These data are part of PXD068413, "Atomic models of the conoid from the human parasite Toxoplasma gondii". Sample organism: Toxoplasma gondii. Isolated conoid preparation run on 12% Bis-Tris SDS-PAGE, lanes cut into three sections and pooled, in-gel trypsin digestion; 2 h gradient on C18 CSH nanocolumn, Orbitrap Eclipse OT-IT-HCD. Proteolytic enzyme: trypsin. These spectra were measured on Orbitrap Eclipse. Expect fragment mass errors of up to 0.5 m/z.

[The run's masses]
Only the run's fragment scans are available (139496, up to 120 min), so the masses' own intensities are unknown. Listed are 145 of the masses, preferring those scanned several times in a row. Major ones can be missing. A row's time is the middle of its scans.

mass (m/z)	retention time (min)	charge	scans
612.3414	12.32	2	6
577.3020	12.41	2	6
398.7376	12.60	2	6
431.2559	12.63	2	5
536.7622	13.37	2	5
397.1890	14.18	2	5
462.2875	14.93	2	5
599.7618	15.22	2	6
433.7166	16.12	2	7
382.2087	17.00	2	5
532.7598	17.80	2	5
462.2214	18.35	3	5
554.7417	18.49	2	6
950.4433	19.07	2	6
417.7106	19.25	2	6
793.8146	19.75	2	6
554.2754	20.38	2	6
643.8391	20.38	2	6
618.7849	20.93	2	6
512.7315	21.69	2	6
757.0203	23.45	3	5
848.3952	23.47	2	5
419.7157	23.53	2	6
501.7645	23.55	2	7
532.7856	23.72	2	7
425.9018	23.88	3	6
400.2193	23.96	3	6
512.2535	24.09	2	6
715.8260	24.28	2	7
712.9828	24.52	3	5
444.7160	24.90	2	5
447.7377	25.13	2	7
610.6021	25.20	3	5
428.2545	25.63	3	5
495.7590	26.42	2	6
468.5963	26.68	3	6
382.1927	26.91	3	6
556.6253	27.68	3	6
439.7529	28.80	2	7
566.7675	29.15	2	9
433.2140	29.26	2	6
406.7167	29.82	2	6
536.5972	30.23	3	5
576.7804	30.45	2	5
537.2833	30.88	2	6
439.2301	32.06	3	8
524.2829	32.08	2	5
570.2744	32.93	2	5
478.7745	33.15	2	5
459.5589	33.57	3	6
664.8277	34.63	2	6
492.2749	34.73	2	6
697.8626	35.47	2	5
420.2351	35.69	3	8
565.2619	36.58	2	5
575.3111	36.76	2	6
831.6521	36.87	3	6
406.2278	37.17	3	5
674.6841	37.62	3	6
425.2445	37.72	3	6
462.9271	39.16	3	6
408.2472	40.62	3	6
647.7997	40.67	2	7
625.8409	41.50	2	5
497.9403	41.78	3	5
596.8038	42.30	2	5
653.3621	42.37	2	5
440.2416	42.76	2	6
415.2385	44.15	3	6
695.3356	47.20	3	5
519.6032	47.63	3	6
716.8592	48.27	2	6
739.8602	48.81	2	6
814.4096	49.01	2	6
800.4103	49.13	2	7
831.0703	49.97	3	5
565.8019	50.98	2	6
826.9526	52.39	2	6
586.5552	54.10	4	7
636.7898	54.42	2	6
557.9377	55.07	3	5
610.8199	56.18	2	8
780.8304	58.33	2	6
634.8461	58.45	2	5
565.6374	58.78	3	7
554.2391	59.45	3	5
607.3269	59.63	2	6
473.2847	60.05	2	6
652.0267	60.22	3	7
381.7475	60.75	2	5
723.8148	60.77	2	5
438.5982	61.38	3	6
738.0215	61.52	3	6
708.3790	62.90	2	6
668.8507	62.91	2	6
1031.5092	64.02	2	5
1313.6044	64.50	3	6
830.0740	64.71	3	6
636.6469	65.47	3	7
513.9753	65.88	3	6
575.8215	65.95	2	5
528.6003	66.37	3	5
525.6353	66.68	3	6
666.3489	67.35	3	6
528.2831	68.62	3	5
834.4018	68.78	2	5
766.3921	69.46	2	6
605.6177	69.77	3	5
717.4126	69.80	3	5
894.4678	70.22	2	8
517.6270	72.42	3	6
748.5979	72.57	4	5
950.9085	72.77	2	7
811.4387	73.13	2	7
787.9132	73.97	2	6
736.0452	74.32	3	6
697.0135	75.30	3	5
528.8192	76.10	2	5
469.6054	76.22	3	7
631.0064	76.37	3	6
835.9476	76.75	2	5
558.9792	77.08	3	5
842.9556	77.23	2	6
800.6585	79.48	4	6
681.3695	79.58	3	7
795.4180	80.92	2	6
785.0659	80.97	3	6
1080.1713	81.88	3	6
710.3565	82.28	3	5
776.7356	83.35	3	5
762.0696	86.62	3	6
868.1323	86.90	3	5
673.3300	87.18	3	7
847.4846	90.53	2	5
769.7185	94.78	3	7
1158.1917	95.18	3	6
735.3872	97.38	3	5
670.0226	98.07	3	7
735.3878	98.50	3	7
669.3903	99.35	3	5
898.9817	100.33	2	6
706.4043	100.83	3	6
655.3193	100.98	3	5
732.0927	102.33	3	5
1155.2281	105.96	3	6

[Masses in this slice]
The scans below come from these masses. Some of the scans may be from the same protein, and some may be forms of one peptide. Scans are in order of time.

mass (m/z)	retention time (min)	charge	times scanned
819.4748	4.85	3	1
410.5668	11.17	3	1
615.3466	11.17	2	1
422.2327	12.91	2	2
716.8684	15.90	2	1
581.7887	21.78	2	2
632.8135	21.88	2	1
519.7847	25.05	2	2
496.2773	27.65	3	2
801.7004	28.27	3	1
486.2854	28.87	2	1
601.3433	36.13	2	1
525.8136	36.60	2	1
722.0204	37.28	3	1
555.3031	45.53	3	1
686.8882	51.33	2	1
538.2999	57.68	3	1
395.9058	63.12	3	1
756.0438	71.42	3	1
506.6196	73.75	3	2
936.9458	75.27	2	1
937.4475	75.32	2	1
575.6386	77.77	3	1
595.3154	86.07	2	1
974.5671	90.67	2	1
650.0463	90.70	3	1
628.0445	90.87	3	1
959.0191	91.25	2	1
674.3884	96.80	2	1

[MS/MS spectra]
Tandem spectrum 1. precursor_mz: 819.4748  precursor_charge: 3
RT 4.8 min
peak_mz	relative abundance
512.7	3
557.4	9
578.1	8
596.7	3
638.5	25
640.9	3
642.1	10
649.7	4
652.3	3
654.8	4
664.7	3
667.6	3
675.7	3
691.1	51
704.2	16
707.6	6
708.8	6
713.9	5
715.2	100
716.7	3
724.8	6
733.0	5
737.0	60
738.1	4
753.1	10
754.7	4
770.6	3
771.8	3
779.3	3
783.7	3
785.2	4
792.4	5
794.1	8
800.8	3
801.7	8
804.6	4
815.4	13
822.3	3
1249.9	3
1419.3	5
Peak identities: none made
Match: unidentified

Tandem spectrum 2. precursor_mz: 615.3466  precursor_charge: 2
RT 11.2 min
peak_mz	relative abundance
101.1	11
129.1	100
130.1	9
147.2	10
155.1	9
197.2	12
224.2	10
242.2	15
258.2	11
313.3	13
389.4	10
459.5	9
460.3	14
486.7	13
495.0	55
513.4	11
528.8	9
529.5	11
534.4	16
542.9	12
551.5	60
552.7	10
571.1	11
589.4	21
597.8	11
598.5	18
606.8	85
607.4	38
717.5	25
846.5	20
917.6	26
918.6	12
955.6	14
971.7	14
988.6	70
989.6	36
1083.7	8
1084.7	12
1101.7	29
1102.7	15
Peak identities: 101.1 [a1] | 129.1 [y1-H2O] | 147.2 [y1] | 224.2 [b2-H2O] | 242.2 [b2] | 258.2 [y2-NH3] | 313.3 [b3] | 389.4 [y3] | 459.5 [y8²⁺] | 460.3 [y4] | 495.0 [y9²⁺] | 513.4 [b5] | 551.5 [y10²⁺] | 589.4 [y5] | 606.8 [precursor-H2O²⁺] | 717.5 [y6] | 846.5 [y7] | 917.6 [y8] | 918.6 [y8+i] | 955.6 [b9] | 971.7 [y9-NH3] | 988.6 [y9] | 989.6 [y9+i] | 1083.7 [b10] | 1084.7 [y10-NH3] | 1101.7 [y10] | 1102.7 [y10+i]
Match: KLAAEKEANQK
Probability correct: 0.99
Protein: 60S ribosomal protein L13 (RPL13, A0A125YII1)

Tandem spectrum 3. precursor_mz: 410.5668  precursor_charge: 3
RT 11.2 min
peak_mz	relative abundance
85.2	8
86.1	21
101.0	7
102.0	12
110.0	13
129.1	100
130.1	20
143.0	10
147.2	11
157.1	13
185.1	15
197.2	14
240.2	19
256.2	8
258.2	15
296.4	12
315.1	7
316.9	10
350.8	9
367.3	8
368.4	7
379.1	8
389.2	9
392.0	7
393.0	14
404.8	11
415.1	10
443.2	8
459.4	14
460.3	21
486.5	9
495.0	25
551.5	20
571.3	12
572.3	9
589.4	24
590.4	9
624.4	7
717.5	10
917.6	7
Same neutral mass as scan 2, in a different charge state and at about the same time. Recurring here: that scan's y3, y4, y5, y6, y8, y8²⁺, y9²⁺ and y10²⁺.
Peak identities: 86.1 [immonium L/I] | 101.0 [a1] | 129.1 [y1-H2O] | 147.2 [y1] | 157.1 [b3²⁺] | 240.2 [y6³⁺] | 258.2 [y2-NH3] | 367.3 [b4-NH3] | 389.2 [y3] | 404.8 [precursor-H2O³⁺] | 443.2 [y4-NH3] | 459.4 [y8²⁺] | 460.3 [y4] | 495.0 [y9²⁺] | 551.5 [y10²⁺] | 589.4 [y5] | 590.4 [y5+i] | 624.4 [b6-NH3] | 717.5 [y6] | 917.6 [y8]
Match: KLAAEKEANQK
Probability correct: 0.99
Protein: 60S ribosomal protein L13 (RPL13, A0A125YII1)

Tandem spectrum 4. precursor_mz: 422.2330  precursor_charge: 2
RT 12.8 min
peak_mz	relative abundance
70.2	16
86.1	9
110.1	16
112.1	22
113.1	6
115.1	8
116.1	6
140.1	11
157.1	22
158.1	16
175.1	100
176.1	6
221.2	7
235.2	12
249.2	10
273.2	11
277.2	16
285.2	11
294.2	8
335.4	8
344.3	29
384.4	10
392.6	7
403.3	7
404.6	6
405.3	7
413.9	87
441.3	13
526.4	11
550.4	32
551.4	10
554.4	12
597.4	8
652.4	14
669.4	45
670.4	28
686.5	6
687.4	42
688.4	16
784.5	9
Peak identities: 70.2 [immonium P] | 86.1 [immonium L/I] | 157.1 [y1-H2O] | 175.1 [y1] | 273.2 [y2-NH3] | 294.2 [y5²⁺] | 344.3 [b3] | 403.3 [y3] | 441.3 [b4] | 526.4 [a5] | 554.4 [b5] | 669.4 [b6]
Match: [+42.0106]-TLSPIDR
Probability correct: 0.25
Competing matches: [+42.0106]-TISPLDR (confidence 0.25)
Protein: Uncharacterized protein (TGME49_264790, S8EZE0), if the peptide is right

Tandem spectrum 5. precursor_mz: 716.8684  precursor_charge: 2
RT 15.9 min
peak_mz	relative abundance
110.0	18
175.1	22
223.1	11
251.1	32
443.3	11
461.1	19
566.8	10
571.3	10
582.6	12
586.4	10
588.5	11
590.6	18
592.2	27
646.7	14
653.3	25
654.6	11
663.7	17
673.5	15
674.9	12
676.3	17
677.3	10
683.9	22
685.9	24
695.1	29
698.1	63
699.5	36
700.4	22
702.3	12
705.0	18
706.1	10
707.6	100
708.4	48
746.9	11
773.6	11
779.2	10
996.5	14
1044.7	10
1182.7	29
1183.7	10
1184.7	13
Peak identities: 175.1 [y1] | 223.1 [a2] | 251.1 [b2] | 702.3 [b6] | 707.6 [precursor-H2O²⁺] | 773.6 [b7] | 996.5 [y8] | 1182.7 [y10] | 1183.7 [y10+i]
Match: HLSVHQAEQVER
Probability correct: 0.90
Protein: SWI2/SNF2 ISWI-like (AT hook) (TGME49_273870, S8F5C2)

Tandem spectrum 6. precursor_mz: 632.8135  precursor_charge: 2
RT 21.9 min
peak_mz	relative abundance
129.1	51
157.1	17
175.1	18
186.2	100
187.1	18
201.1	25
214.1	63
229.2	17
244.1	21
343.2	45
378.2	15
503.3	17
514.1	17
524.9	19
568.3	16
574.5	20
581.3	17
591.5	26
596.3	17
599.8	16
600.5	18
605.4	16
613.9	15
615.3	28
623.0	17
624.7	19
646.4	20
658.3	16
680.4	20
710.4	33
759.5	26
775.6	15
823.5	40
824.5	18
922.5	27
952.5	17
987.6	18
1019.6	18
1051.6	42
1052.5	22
Peak identities: 129.1 [y1-H2O] | 186.2 [a2] | 214.1 [b2] | 343.2 [b3] | 378.2 [y4] | 596.3 [y6] | 710.4 [y7] | 823.5 [y8] | 824.5 [y8+i] | 922.5 [y9] | 1051.6 [y10] | 1052.5 [y10+i]
Match: NVEVLNAM[+15.9949]SGSK
Probability correct: 0.99
Protein: SWI2/SNF2 ISWI-like (AT hook) (TGME49_273870, S8F5C2)

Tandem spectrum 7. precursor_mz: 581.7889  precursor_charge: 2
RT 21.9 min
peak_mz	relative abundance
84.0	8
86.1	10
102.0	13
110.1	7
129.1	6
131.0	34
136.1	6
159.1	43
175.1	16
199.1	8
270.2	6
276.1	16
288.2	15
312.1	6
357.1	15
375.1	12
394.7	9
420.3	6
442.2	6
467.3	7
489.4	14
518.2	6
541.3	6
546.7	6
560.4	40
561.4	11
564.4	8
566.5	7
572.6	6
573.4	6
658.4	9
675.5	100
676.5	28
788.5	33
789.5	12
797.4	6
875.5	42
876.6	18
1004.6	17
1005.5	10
Peak identities: 86.1 [immonium L/I] | 131.0 [a2] | 159.1 [b2] | 175.1 [y1] | 270.2 [b3-H2O] | 276.1 [y2] | 288.2 [b3] | 357.1 [b4-H2O] | 375.1 [b4] | 394.7 [y7²⁺] | 489.4 [y4] | 560.4 [y5] | 561.4 [y5+i] | 658.4 [y6-NH3] | 675.5 [y6] | 676.5 [y6+i] | 788.5 [y7] | 789.5 [y7+i] | 875.5 [y8] | 876.6 [y8+i] | 1004.6 [y9] | 1005.5 [y9+i]
Match: SAESLN[+0.9840]ANVTR
Probability correct: 0.95
Protein: 60S ribosomal protein L13 (RPL13, A0A125YII1)

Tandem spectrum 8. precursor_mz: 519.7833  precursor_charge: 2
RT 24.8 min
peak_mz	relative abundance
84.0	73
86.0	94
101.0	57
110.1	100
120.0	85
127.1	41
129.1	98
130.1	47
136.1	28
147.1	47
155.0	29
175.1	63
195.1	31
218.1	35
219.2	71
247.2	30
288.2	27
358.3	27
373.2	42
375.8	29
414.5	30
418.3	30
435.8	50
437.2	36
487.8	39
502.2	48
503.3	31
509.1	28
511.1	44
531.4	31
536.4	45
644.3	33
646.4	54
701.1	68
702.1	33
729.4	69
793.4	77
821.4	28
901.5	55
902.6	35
Peak identities: 86.0 [immonium L/I] | 129.1 [y1-H2O] | 147.1 [y1] | 195.1 [b2] | 218.1 [y2] | 503.3 [y5] | 511.1 [precursor-H2O²⁺] | 536.4 [b5] | 821.4 [b8] | 901.5 [y9] | 902.6 [y9+i]
Match: HGLIDVGEAK
Probability correct: 0.99
Protein: ABC transporter transmembrane region domain-containing protein (TGME49_320460, S8FD11)

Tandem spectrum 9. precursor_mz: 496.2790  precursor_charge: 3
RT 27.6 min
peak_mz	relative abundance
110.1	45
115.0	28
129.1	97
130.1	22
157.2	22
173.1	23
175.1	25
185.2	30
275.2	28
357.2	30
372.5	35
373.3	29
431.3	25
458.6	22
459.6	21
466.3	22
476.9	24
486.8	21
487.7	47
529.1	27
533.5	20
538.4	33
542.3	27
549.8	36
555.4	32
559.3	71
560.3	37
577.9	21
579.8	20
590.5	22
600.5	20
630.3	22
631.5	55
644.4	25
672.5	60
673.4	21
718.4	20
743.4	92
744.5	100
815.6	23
Peak identities: 129.1 [y1-H2O] | 275.2 [y2] | 372.5 [b7²⁺] | 431.3 [y4] | 529.1 [b10²⁺] | 542.3 [y5-H2O or b5-NH3] | 559.3 [b5] | 560.3 [y5] | 631.5 [y6] | 644.4 [a6] | 672.5 [b6] | 673.4 [b6+i] | 743.4 [b7] | 744.5 [y7] | 815.6 [y8]
Match: ERDSALALAEGVKK
Probability correct: 0.98
Protein: SWI2/SNF2 ISWI-like (AT hook) (TGME49_273870, S8F5C2)

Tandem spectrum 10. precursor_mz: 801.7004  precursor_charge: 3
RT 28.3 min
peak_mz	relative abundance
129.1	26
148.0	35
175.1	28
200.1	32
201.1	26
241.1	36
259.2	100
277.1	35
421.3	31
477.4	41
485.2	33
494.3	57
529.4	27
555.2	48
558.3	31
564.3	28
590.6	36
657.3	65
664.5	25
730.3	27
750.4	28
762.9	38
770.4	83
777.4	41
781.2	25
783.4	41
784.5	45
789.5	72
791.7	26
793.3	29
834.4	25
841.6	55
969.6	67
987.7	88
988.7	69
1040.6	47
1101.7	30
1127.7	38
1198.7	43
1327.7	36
Peak identities: 175.1 [y1] | 477.4 [y4] | 494.3 [y9²⁺] | 590.6 [y5] | 987.7 [y9] | 988.7 [y9+i] | 1101.7 [y10]
Match: AAEAAGTSGAQEQENPGDQLSSQR via the M+1 peak
Probability correct: 0.60
Protein: Uncharacterized protein (TGME49_251460, S8EPB1), if the peptide is right

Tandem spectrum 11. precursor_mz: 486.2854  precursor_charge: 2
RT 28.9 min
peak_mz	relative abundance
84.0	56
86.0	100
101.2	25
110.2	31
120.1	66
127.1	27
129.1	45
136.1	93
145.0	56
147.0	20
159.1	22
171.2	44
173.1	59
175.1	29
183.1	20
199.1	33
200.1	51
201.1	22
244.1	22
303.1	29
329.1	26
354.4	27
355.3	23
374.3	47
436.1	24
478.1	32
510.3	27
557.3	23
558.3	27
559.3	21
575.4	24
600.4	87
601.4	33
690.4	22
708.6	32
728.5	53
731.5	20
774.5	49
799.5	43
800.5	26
Peak identities: 86.0 [immonium L/I] | 145.0 [a2] | 173.1 [b2] | 175.1 [y1] | 244.1 [b3] | 303.1 [y3] | 374.3 [y4] | 436.1 [y9²⁺] | 600.4 [y6] | 601.4 [y6+i] | 728.5 [y7] | 799.5 [y8] | 800.5 [y8+i]
Match: TAAQLLAAGR
Probability correct: 0.99
Protein: Uncharacterized protein (TGME49_251460, S8EPB1)

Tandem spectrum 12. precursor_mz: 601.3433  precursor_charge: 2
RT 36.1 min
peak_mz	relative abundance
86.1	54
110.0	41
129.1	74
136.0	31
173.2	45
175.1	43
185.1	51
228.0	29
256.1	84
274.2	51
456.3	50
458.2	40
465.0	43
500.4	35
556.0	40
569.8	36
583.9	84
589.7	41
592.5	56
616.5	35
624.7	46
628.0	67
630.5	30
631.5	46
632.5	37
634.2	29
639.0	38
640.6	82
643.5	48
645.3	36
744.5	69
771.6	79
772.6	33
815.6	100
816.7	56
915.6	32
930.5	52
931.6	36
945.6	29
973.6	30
Relative to scan 9, the neutral mass is about 285.14 Da lighter. The peaks in common include scan 9's y6, y7 and y8. Moved by the same mass: that scan's b5 to 274.2 (b3 here), b7 to 458.2 (b5 here).
Peak identities: 86.1 [immonium L/I] | 129.1 [y1-H2O] | 175.1 [a2] | 185.1 [b2-H2O] | 256.1 [b3-H2O] | 274.2 [b3] | 458.2 [b5] | 465.0 [y9²⁺] | 500.4 [y10²⁺] | 592.5 [precursor-H2O²⁺] | 631.5 [y6] | 744.5 [y7] | 771.6 [b8] | 772.6 [b8+i] | 815.6 [y8] | 816.7 [y8+i]
Match: DSALALAEGVKK
Probability correct: 0.99
Protein: SWI2/SNF2 ISWI-like (AT hook) (TGME49_273870, S8F5C2)

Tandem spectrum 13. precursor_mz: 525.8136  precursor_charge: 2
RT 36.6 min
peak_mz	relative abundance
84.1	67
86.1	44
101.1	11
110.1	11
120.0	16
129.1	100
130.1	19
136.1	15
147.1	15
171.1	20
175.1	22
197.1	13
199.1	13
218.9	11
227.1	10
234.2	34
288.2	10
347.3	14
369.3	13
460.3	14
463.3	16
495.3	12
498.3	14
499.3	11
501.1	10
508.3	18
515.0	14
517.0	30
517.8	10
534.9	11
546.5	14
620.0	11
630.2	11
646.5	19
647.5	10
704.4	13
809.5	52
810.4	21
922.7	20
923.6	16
Peak identities: 86.1 [immonium L/I] | 101.1 [a1] | 129.1 [y1-H2O] | 136.1 [immonium Y] | 147.1 [y1] | 234.2 [y2] | 288.2 [y5²⁺] | 347.3 [y3] | 460.3 [y4] | 517.0 [precursor-H2O²⁺] | 646.5 [y6] | 647.5 [y6+i] | 704.4 [b6] | 809.5 [y7] | 810.4 [y7+i] | 922.7 [y8]
Match: KLYADILSK
Probability correct: 0.99
Protein: SWI2/SNF2 ISWI-like (AT hook) (TGME49_273870, S8F5C2)

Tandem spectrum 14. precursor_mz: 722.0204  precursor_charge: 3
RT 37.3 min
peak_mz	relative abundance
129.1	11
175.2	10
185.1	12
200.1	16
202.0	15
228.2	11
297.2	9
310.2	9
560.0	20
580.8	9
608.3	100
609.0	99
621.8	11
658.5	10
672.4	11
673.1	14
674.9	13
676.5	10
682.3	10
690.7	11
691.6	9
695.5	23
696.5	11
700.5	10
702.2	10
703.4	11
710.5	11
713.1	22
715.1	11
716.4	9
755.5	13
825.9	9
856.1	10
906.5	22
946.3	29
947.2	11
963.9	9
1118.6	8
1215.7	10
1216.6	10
Peak identities: 175.2 [y1] | 185.1 [b2-NH3] | 202.0 [b2] | 228.2 [y2-H2O] | 695.5 [y6] | 696.5 [y6+i] | 946.3 [y18²⁺]
Match: NSAPGAAVQIEETAEPQSHAR via the M+1 peak
Probability correct: 0.55
Protein: ABC transporter transmembrane region domain-containing protein (TGME49_320460, S8FD11), if the peptide is right

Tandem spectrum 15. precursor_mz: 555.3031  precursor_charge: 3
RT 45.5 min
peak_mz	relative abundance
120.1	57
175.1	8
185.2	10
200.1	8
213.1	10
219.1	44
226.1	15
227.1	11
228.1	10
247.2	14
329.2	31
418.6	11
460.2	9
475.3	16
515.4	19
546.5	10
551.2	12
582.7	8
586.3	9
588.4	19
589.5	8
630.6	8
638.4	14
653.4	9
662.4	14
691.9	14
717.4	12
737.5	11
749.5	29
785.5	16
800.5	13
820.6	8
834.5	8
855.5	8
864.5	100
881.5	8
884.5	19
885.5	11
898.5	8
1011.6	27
Peak identities: 120.1 [immonium F] | 200.1 [a2] | 475.3 [y4] | 588.4 [y5] | 589.5 [y5+i] | 653.4 [b6] | 717.4 [y6] | 800.5 [b7] | 864.5 [y7] | 1011.6 [y8]
Match: LNRPATFFELGDRK
Probability correct: 0.99
Protein: SWI2/SNF2 ISWI-like (AT hook) (TGME49_273870, S8F5C2)

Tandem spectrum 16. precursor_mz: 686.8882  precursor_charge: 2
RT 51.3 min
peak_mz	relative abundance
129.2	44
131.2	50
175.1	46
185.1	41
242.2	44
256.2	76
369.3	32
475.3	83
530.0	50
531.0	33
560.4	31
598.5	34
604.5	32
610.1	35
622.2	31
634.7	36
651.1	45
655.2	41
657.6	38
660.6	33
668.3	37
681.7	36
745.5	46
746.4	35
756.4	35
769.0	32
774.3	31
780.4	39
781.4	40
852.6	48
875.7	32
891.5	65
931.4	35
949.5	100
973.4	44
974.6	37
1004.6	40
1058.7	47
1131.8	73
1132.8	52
Peak identities: 175.1 [y1] | 185.1 [b2] | 256.2 [b3] | 369.3 [b4] | 774.3 [y6] | 875.7 [y7] | 1004.6 [y8]
Match: ALALETSRAWVR
Probability correct: 0.90

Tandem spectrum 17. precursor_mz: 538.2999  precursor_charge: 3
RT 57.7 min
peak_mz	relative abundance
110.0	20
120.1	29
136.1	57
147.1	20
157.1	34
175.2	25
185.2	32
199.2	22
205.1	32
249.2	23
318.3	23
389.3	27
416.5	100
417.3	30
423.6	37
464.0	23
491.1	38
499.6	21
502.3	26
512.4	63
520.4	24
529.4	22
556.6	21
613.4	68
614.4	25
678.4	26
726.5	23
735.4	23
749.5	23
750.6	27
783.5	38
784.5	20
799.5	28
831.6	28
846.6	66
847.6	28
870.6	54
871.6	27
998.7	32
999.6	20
Peak identities: 110.0 [immonium H] | 175.2 [y1] | 185.2 [b2] | 389.3 [b4] | 502.3 [b5] | 512.4 [y4] | 556.6 [y10²⁺] | 613.4 [y5] | 614.4 [y5+i] | 726.5 [y6] | 750.6 [y14²⁺] | 783.5 [y7] | 784.5 [y7+i] | 870.6 [y8] | 871.6 [y8+i] | 998.7 [y9] | 999.6 [y9+i]
Match: LAGM[+15.9949]ILQSGLTSIHR
Probability correct: 0.99
Protein: Alpha/beta hydrolase, putative (TGME49_262490, S8F1M9)

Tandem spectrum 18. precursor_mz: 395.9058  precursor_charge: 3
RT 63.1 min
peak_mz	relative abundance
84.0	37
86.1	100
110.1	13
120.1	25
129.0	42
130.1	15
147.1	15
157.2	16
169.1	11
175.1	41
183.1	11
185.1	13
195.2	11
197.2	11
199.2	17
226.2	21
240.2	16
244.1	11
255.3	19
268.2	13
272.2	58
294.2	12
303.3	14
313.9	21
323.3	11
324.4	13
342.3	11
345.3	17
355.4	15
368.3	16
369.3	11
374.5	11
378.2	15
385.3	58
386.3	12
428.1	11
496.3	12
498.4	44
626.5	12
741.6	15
Peak identities: 86.1 [immonium L/I] | 120.1 [a1] | 157.2 [y1-H2O] | 175.1 [y1] | 272.2 [y2] | 313.9 [y5²⁺] | 385.3 [y3] | 386.3 [y3+i] | 428.1 [y7²⁺] | 498.4 [y4] | 626.5 [y5] | 741.6 [y6]
Match: M[+15.9949]ALLDKLLPR
Probability correct: 0.99
Protein: SWI2/SNF2 ISWI-like (AT hook) (TGME49_273870, S8F5C2)

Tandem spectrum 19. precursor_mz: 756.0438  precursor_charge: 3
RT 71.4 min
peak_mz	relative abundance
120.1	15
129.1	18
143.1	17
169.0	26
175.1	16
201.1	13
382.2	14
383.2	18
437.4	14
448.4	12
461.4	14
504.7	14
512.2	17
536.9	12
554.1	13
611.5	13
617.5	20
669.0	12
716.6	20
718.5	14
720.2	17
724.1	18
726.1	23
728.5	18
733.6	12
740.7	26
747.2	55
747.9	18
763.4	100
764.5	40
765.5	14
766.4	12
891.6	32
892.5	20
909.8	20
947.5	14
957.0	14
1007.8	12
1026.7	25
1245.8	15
Peak identities: 120.1 [immonium F] | 143.1 [a2] | 175.1 [y1] | 382.2 [b4-H2O or y7²⁺] | 383.2 [b4-NH3] | 448.4 [y4] | 763.4 [y7] | 764.5 [y7+i] | 891.6 [y8] | 892.5 [y8+i] | 909.8 [b18²⁺]
Match: AVQTASALC[+57.0215]TDSGLQPFASSVR
Probability correct: 0.60
Protein: Uncharacterized protein (TGME49_251460, S8EPB1), if the peptide is right

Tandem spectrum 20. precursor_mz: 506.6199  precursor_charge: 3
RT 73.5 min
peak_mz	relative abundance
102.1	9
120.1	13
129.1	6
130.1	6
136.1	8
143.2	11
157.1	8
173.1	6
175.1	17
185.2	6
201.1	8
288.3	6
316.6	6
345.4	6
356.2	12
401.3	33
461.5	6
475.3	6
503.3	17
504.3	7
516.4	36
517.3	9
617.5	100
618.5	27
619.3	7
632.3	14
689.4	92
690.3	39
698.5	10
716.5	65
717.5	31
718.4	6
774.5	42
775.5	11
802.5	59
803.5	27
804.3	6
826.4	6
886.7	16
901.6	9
Peak identities: none made
Match: no peptide assigned

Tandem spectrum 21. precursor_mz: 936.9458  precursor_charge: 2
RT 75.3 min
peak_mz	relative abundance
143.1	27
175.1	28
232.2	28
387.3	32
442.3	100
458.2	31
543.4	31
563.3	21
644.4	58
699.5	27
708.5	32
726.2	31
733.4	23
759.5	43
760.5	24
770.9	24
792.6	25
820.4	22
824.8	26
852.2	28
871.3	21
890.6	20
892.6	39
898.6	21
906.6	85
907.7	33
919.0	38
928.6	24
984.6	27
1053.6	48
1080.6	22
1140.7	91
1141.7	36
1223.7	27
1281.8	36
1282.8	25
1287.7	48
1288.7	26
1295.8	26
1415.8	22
Peak identities: 143.1 [a2] | 175.1 [y1] | 232.2 [y2] | 387.3 [b4] | 442.3 [y4] | 458.2 [b5] | 543.4 [y5] | 644.4 [y6] | 699.5 [y12-H2O²⁺] | 708.5 [y12²⁺] | 733.4 [b7] | 759.5 [y7] | 760.5 [y7+i] | 820.4 [b8] | 852.2 [y15²⁺] | 892.6 [y16-H2O²⁺] | 906.6 [y8] | 907.7 [y8+i] | 1053.6 [y9] | 1140.7 [y10] | 1141.7 [y10+i] | 1287.7 [y11] | 1288.7 [y11+i] | 1415.8 [y12]
Match: AVTDAQM[+15.9949]SFFDTTPLGR
Probability correct: 0.99
Protein: ABC transporter transmembrane region domain-containing protein (TGME49_320460, S8FD11)

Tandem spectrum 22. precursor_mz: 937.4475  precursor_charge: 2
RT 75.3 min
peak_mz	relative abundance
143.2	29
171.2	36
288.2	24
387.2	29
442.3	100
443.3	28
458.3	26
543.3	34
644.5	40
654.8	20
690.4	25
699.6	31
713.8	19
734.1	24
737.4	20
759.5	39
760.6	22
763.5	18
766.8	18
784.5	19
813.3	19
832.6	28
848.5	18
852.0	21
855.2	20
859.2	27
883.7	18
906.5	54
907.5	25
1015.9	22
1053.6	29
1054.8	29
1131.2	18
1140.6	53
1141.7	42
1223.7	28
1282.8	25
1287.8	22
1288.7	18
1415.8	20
Peak identities: 143.2 [a2] | 171.2 [b2] | 387.2 [b4] | 442.3 [y4] | 443.3 [y4+i] | 458.3 [b5] | 543.3 [y5] | 644.5 [y6 or y11²⁺] | 699.6 [y12-H2O²⁺] | 759.5 [y7] | 760.6 [y7+i] | 852.0 [y15²⁺] | 906.5 [y8] | 907.5 [y8+i] | 1053.6 [y9] | 1140.6 [y10] | 1141.7 [y10+i] | 1287.8 [y11] | 1288.7 [y11+i] | 1415.8 [y12]
Match: AVTDAQM[+15.9949]SFFDTTPLGR via the M+1 peak
Probability correct: 0.99
Protein: ABC transporter transmembrane region domain-containing protein (TGME49_320460, S8FD11)

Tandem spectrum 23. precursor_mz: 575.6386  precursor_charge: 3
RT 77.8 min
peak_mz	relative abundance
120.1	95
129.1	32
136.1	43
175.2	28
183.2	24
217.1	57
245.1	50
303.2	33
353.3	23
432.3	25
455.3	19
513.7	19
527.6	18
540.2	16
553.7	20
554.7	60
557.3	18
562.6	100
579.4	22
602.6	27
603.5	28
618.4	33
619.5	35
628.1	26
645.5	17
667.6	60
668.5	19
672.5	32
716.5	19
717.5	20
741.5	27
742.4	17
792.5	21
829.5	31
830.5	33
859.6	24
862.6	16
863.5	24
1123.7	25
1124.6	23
Peak identities: 120.1 [immonium F] | 136.1 [immonium Y] | 175.2 [y1] | 217.1 [a2] | 245.1 [b2] | 303.2 [y2] | 353.3 [y6²⁺] | 513.7 [y9²⁺] | 554.7 [b10²⁺] | 562.6 [y10²⁺] | 618.4 [y5] | 645.5 [b12-H2O²⁺] | 667.6 [y12²⁺] | 792.5 [y7] | 862.6 [b7] | 863.5 [y8] | 1123.7 [y10]
Match: FPFPLPYASSSLDKR
Probability correct: 0.99
Protein: Uncharacterized protein (TGME49_251460, S8EPB1)

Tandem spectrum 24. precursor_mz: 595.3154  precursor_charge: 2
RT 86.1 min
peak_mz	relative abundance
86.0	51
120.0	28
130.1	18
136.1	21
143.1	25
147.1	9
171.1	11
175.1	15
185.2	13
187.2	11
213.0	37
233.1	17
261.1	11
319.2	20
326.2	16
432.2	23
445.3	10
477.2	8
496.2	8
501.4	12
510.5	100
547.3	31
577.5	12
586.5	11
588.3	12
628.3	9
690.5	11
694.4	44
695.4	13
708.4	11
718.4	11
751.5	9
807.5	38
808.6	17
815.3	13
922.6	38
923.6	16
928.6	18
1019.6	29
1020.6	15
Peak identities: 86.0 [immonium L/I] | 120.0 [immonium F] | 143.1 [a2] | 171.1 [b2] | 175.1 [y1] | 319.2 [y3] | 432.2 [y4] | 496.2 [b5] | 501.4 [y9-H2O²⁺] | 510.5 [y9²⁺] | 547.3 [y5] | 586.5 [precursor-H2O²⁺] | 694.4 [y6] | 695.4 [y6+i] | 807.5 [y7] | 808.6 [y7+i] | 922.6 [y8] | 923.6 [y8+i] | 928.6 [b9] | 1019.6 [y9] | 1020.6 [y9+i]
Match: GLPDLFDIGSR
Probability correct: 0.99
Protein: Rhoptry kinase family protein ROP41 (ROP41, S8G7G8)

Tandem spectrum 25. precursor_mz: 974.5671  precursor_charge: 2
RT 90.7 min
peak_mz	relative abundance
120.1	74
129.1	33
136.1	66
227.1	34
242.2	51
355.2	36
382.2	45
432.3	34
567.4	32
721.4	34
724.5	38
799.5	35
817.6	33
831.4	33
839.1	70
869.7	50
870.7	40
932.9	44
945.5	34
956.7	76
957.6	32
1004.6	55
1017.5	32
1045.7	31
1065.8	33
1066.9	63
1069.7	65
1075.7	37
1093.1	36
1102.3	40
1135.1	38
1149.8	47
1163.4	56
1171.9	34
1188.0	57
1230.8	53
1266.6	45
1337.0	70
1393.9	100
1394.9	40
Peak identities: 432.3 [y4] | 839.1 [y18²⁺] | 869.7 [y9] | 956.7 [y10] | 957.6 [y10+i] | 1069.7 [y11] | 1337.0 [y14] | 1393.9 [y15] | 1394.9 [y15+i]
Match: ASLPSVGPGLLSPVAVAAVSR
Probability correct: 0.90
Protein: Nucleolar complex-associated protein 3 N-terminal domain-containing protein (TGME49_218070, A0A125YPZ6)

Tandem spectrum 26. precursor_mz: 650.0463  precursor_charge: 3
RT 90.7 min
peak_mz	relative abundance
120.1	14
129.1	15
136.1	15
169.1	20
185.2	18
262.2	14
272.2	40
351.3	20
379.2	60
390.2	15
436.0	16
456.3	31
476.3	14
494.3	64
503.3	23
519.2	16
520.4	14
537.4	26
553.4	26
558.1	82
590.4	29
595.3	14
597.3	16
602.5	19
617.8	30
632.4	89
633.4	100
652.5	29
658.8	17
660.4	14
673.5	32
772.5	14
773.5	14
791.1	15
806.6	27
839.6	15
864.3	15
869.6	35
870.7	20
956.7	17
Peak identities: 185.2 [b4²⁺] | 262.2 [y2] | 272.2 [b3] | 351.3 [b4-H2O] | 456.3 [b5] | 503.3 [y5] | 537.4 [b6-H2O] | 602.5 [y6] | 673.5 [y7] | 772.5 [y8] | 869.6 [y9] | 870.7 [y9+i] | 956.7 [y10]
Match: ASLPSVGPGLLSPVAVAAVSR
Probability correct: 0.90
Protein: Nucleolar complex-associated protein 3 N-terminal domain-containing protein (TGME49_218070, A0A125YPZ6)

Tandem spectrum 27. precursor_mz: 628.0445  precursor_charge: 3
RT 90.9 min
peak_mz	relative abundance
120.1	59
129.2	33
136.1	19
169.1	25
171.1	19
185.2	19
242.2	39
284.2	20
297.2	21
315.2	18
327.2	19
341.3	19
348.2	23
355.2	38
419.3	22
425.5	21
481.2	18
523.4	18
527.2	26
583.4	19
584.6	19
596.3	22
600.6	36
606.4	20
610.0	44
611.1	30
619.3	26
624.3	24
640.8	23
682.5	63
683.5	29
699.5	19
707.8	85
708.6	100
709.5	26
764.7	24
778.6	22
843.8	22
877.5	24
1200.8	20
Peak identities: 120.1 [immonium F] | 129.2 [y1-H2O] | 171.1 [b2] | 284.2 [b3] | 327.2 [a4] | 355.2 [b4] | 523.4 [b11-H2O²⁺] | 624.3 [y11²⁺] | 707.8 [y13²⁺] | 764.7 [y14²⁺]
Match: LGLALPAADQILFLGNKK
Probability correct: 0.90
Protein: ABC transporter transmembrane region domain-containing protein (TGME49_320460, S8FD11)

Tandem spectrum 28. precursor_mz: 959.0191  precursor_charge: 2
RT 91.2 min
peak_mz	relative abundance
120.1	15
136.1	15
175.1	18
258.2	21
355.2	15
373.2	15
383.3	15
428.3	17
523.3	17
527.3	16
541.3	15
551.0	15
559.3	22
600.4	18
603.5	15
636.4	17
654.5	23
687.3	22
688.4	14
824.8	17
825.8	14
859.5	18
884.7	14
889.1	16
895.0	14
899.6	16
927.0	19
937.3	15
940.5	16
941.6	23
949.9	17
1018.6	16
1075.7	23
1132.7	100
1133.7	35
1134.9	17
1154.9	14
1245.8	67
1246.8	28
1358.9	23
Peak identities: 175.1 [y1] | 258.2 [b3] | 541.3 [b6-H2O] | 559.3 [b6] | 600.4 [y6] | 654.5 [b7-H2O] | 687.3 [y7] | 859.5 [y9] | 949.9 [precursor-H2O²⁺] | 1075.7 [y11] | 1132.7 [y12] | 1133.7 [y12+i] | 1245.8 [y13] | 1246.8 [y13+i] | 1358.9 [y14]
Match: SGLLSTLLGDTTASPVAASR
Probability correct: 0.90
Protein: ABC transporter transmembrane region domain-containing protein (TGME49_320460, S8FD11)

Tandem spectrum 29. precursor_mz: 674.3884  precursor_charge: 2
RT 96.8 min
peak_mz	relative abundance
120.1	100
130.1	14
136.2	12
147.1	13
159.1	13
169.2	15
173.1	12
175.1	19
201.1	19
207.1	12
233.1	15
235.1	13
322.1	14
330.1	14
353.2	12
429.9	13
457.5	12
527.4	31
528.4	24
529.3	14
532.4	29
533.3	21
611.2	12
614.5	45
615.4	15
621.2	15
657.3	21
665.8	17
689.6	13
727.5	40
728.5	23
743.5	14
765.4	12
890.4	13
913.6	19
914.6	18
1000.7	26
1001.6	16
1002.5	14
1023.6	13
Peak identities: 120.1 [immonium F] | 130.1 [y1-NH3] | 147.1 [y1] | 159.1 [immonium W] | 173.1 [a2] | 201.1 [b2] | 330.1 [b3-H2O] | 457.5 [y8²⁺] | 527.4 [y5] | 614.5 [y6] | 615.4 [y6+i] | 727.5 [y7] | 728.5 [y7+i] | 913.6 [y8] | 1000.7 [y9] | 1001.6 [y9+i]
Match: LSFSWLSPLVAK
Probability correct: 0.99
Protein: ABC transporter transmembrane region domain-containing protein (TGME49_320460, S8FD11)

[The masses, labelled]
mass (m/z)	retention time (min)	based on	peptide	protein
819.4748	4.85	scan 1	unknown	-
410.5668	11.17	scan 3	KLAAEKEANQK	RPL13
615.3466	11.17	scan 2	KLAAEKEANQK	RPL13
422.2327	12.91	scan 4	[+42.0106]-TLSPIDR (only a guess)	Uncharacterized protein (S8EZE0), if the peptide is right
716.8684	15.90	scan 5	HLSVHQAEQVER	SWI2/SNF2 ISWI-like (AT hook) (S8F5C2)
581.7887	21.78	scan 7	SAESLN[+0.9840]ANVTR	RPL13
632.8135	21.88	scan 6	NVEVLNAM[+15.9949]SGSK	SWI2/SNF2 ISWI-like (AT hook) (S8F5C2)
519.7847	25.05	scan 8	HGLIDVGEAK	ABC transporter transmembrane region domain-containing protein (S8FD11)
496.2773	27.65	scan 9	ERDSALALAEGVKK	SWI2/SNF2 ISWI-like (AT hook) (S8F5C2)
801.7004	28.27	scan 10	AAEAAGTSGAQEQENPGDQLSSQR via the M+1 peak (uncertain)	Uncharacterized protein (S8EPB1), if the peptide is right
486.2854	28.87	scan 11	TAAQLLAAGR	Uncharacterized protein (S8EPB1)
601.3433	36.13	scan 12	DSALALAEGVKK	SWI2/SNF2 ISWI-like (AT hook) (S8F5C2)
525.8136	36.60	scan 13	KLYADILSK	SWI2/SNF2 ISWI-like (AT hook) (S8F5C2)
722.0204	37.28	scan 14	NSAPGAAVQIEETAEPQSHAR via the M+1 peak (uncertain)	ABC transporter transmembrane region domain-containing protein (S8FD11), if the peptide is right
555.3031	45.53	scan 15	LNRPATFFELGDRK	SWI2/SNF2 ISWI-like (AT hook) (S8F5C2)
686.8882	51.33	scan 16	ALALETSRAWVR	-
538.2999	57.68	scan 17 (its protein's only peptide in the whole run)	LAGM[+15.9949]ILQSGLTSIHR	Alpha/beta hydrolase, putative (S8F1M9) (rests on one peptide)
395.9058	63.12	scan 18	M[+15.9949]ALLDKLLPR	SWI2/SNF2 ISWI-like (AT hook) (S8F5C2)
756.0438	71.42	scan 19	AVQTASALC[+57.0215]TDSGLQPFASSVR (uncertain)	Uncharacterized protein (S8EPB1), if the peptide is right
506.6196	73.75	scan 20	unknown	-
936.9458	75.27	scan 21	AVTDAQM[+15.9949]SFFDTTPLGR	ABC transporter transmembrane region domain-containing protein (S8FD11)
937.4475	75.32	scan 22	AVTDAQM[+15.9949]SFFDTTPLGR via the M+1 peak	ABC transporter transmembrane region domain-containing protein (S8FD11)
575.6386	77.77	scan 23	FPFPLPYASSSLDKR	Uncharacterized protein (S8EPB1)
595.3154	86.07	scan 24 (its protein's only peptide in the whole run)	GLPDLFDIGSR	ROP41 (rests on one peptide)
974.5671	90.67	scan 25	ASLPSVGPGLLSPVAVAAVSR	Nucleolar complex-associated protein 3 N-terminal domain-containing protein (A0A125YPZ6)
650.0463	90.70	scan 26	ASLPSVGPGLLSPVAVAAVSR	Nucleolar complex-associated protein 3 N-terminal domain-containing protein (A0A125YPZ6)
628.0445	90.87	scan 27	LGLALPAADQILFLGNKK	ABC transporter transmembrane region domain-containing protein (S8FD11)
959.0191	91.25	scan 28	SGLLSTLLGDTTASPVAASR	ABC transporter transmembrane region domain-containing protein (S8FD11)
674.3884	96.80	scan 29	LSFSWLSPLVAK	ABC transporter transmembrane region domain-containing protein (S8FD11)

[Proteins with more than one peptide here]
- Scans 2, 3 and 7: 2 peptides of 60S ribosomal protein L13 (RPL13, A0A125YII1). These scans cover residues 247-257 and 345-355 of its 355 residues.
- Scans 5, 6, 9, 12, 13, 15 and 18: 7 peptides of SWI2/SNF2 ISWI-like (AT hook) (TGME49_273870, S8F5C2). These scans cover residues 445-465, 507-516, 760-773, 848-861 and 924-935 of its 1556 residues.
- Scans 8, 21, 22, 27, 28 and 29: 5 peptides of ABC transporter transmembrane region domain-containing protein (TGME49_320460, S8FD11). These scans cover residues 301-312, 708-717, 808-827, 966-983 and 1252-1268 of its 1942 residues. Scan 14 may belong here too.
- Scans 11 and 23: 2 peptides of Uncharacterized protein (TGME49_251460, S8EPB1). These scans cover residues 309-323 and 353-362 of its 1490 residues. Scans 10 and 19 may belong here too.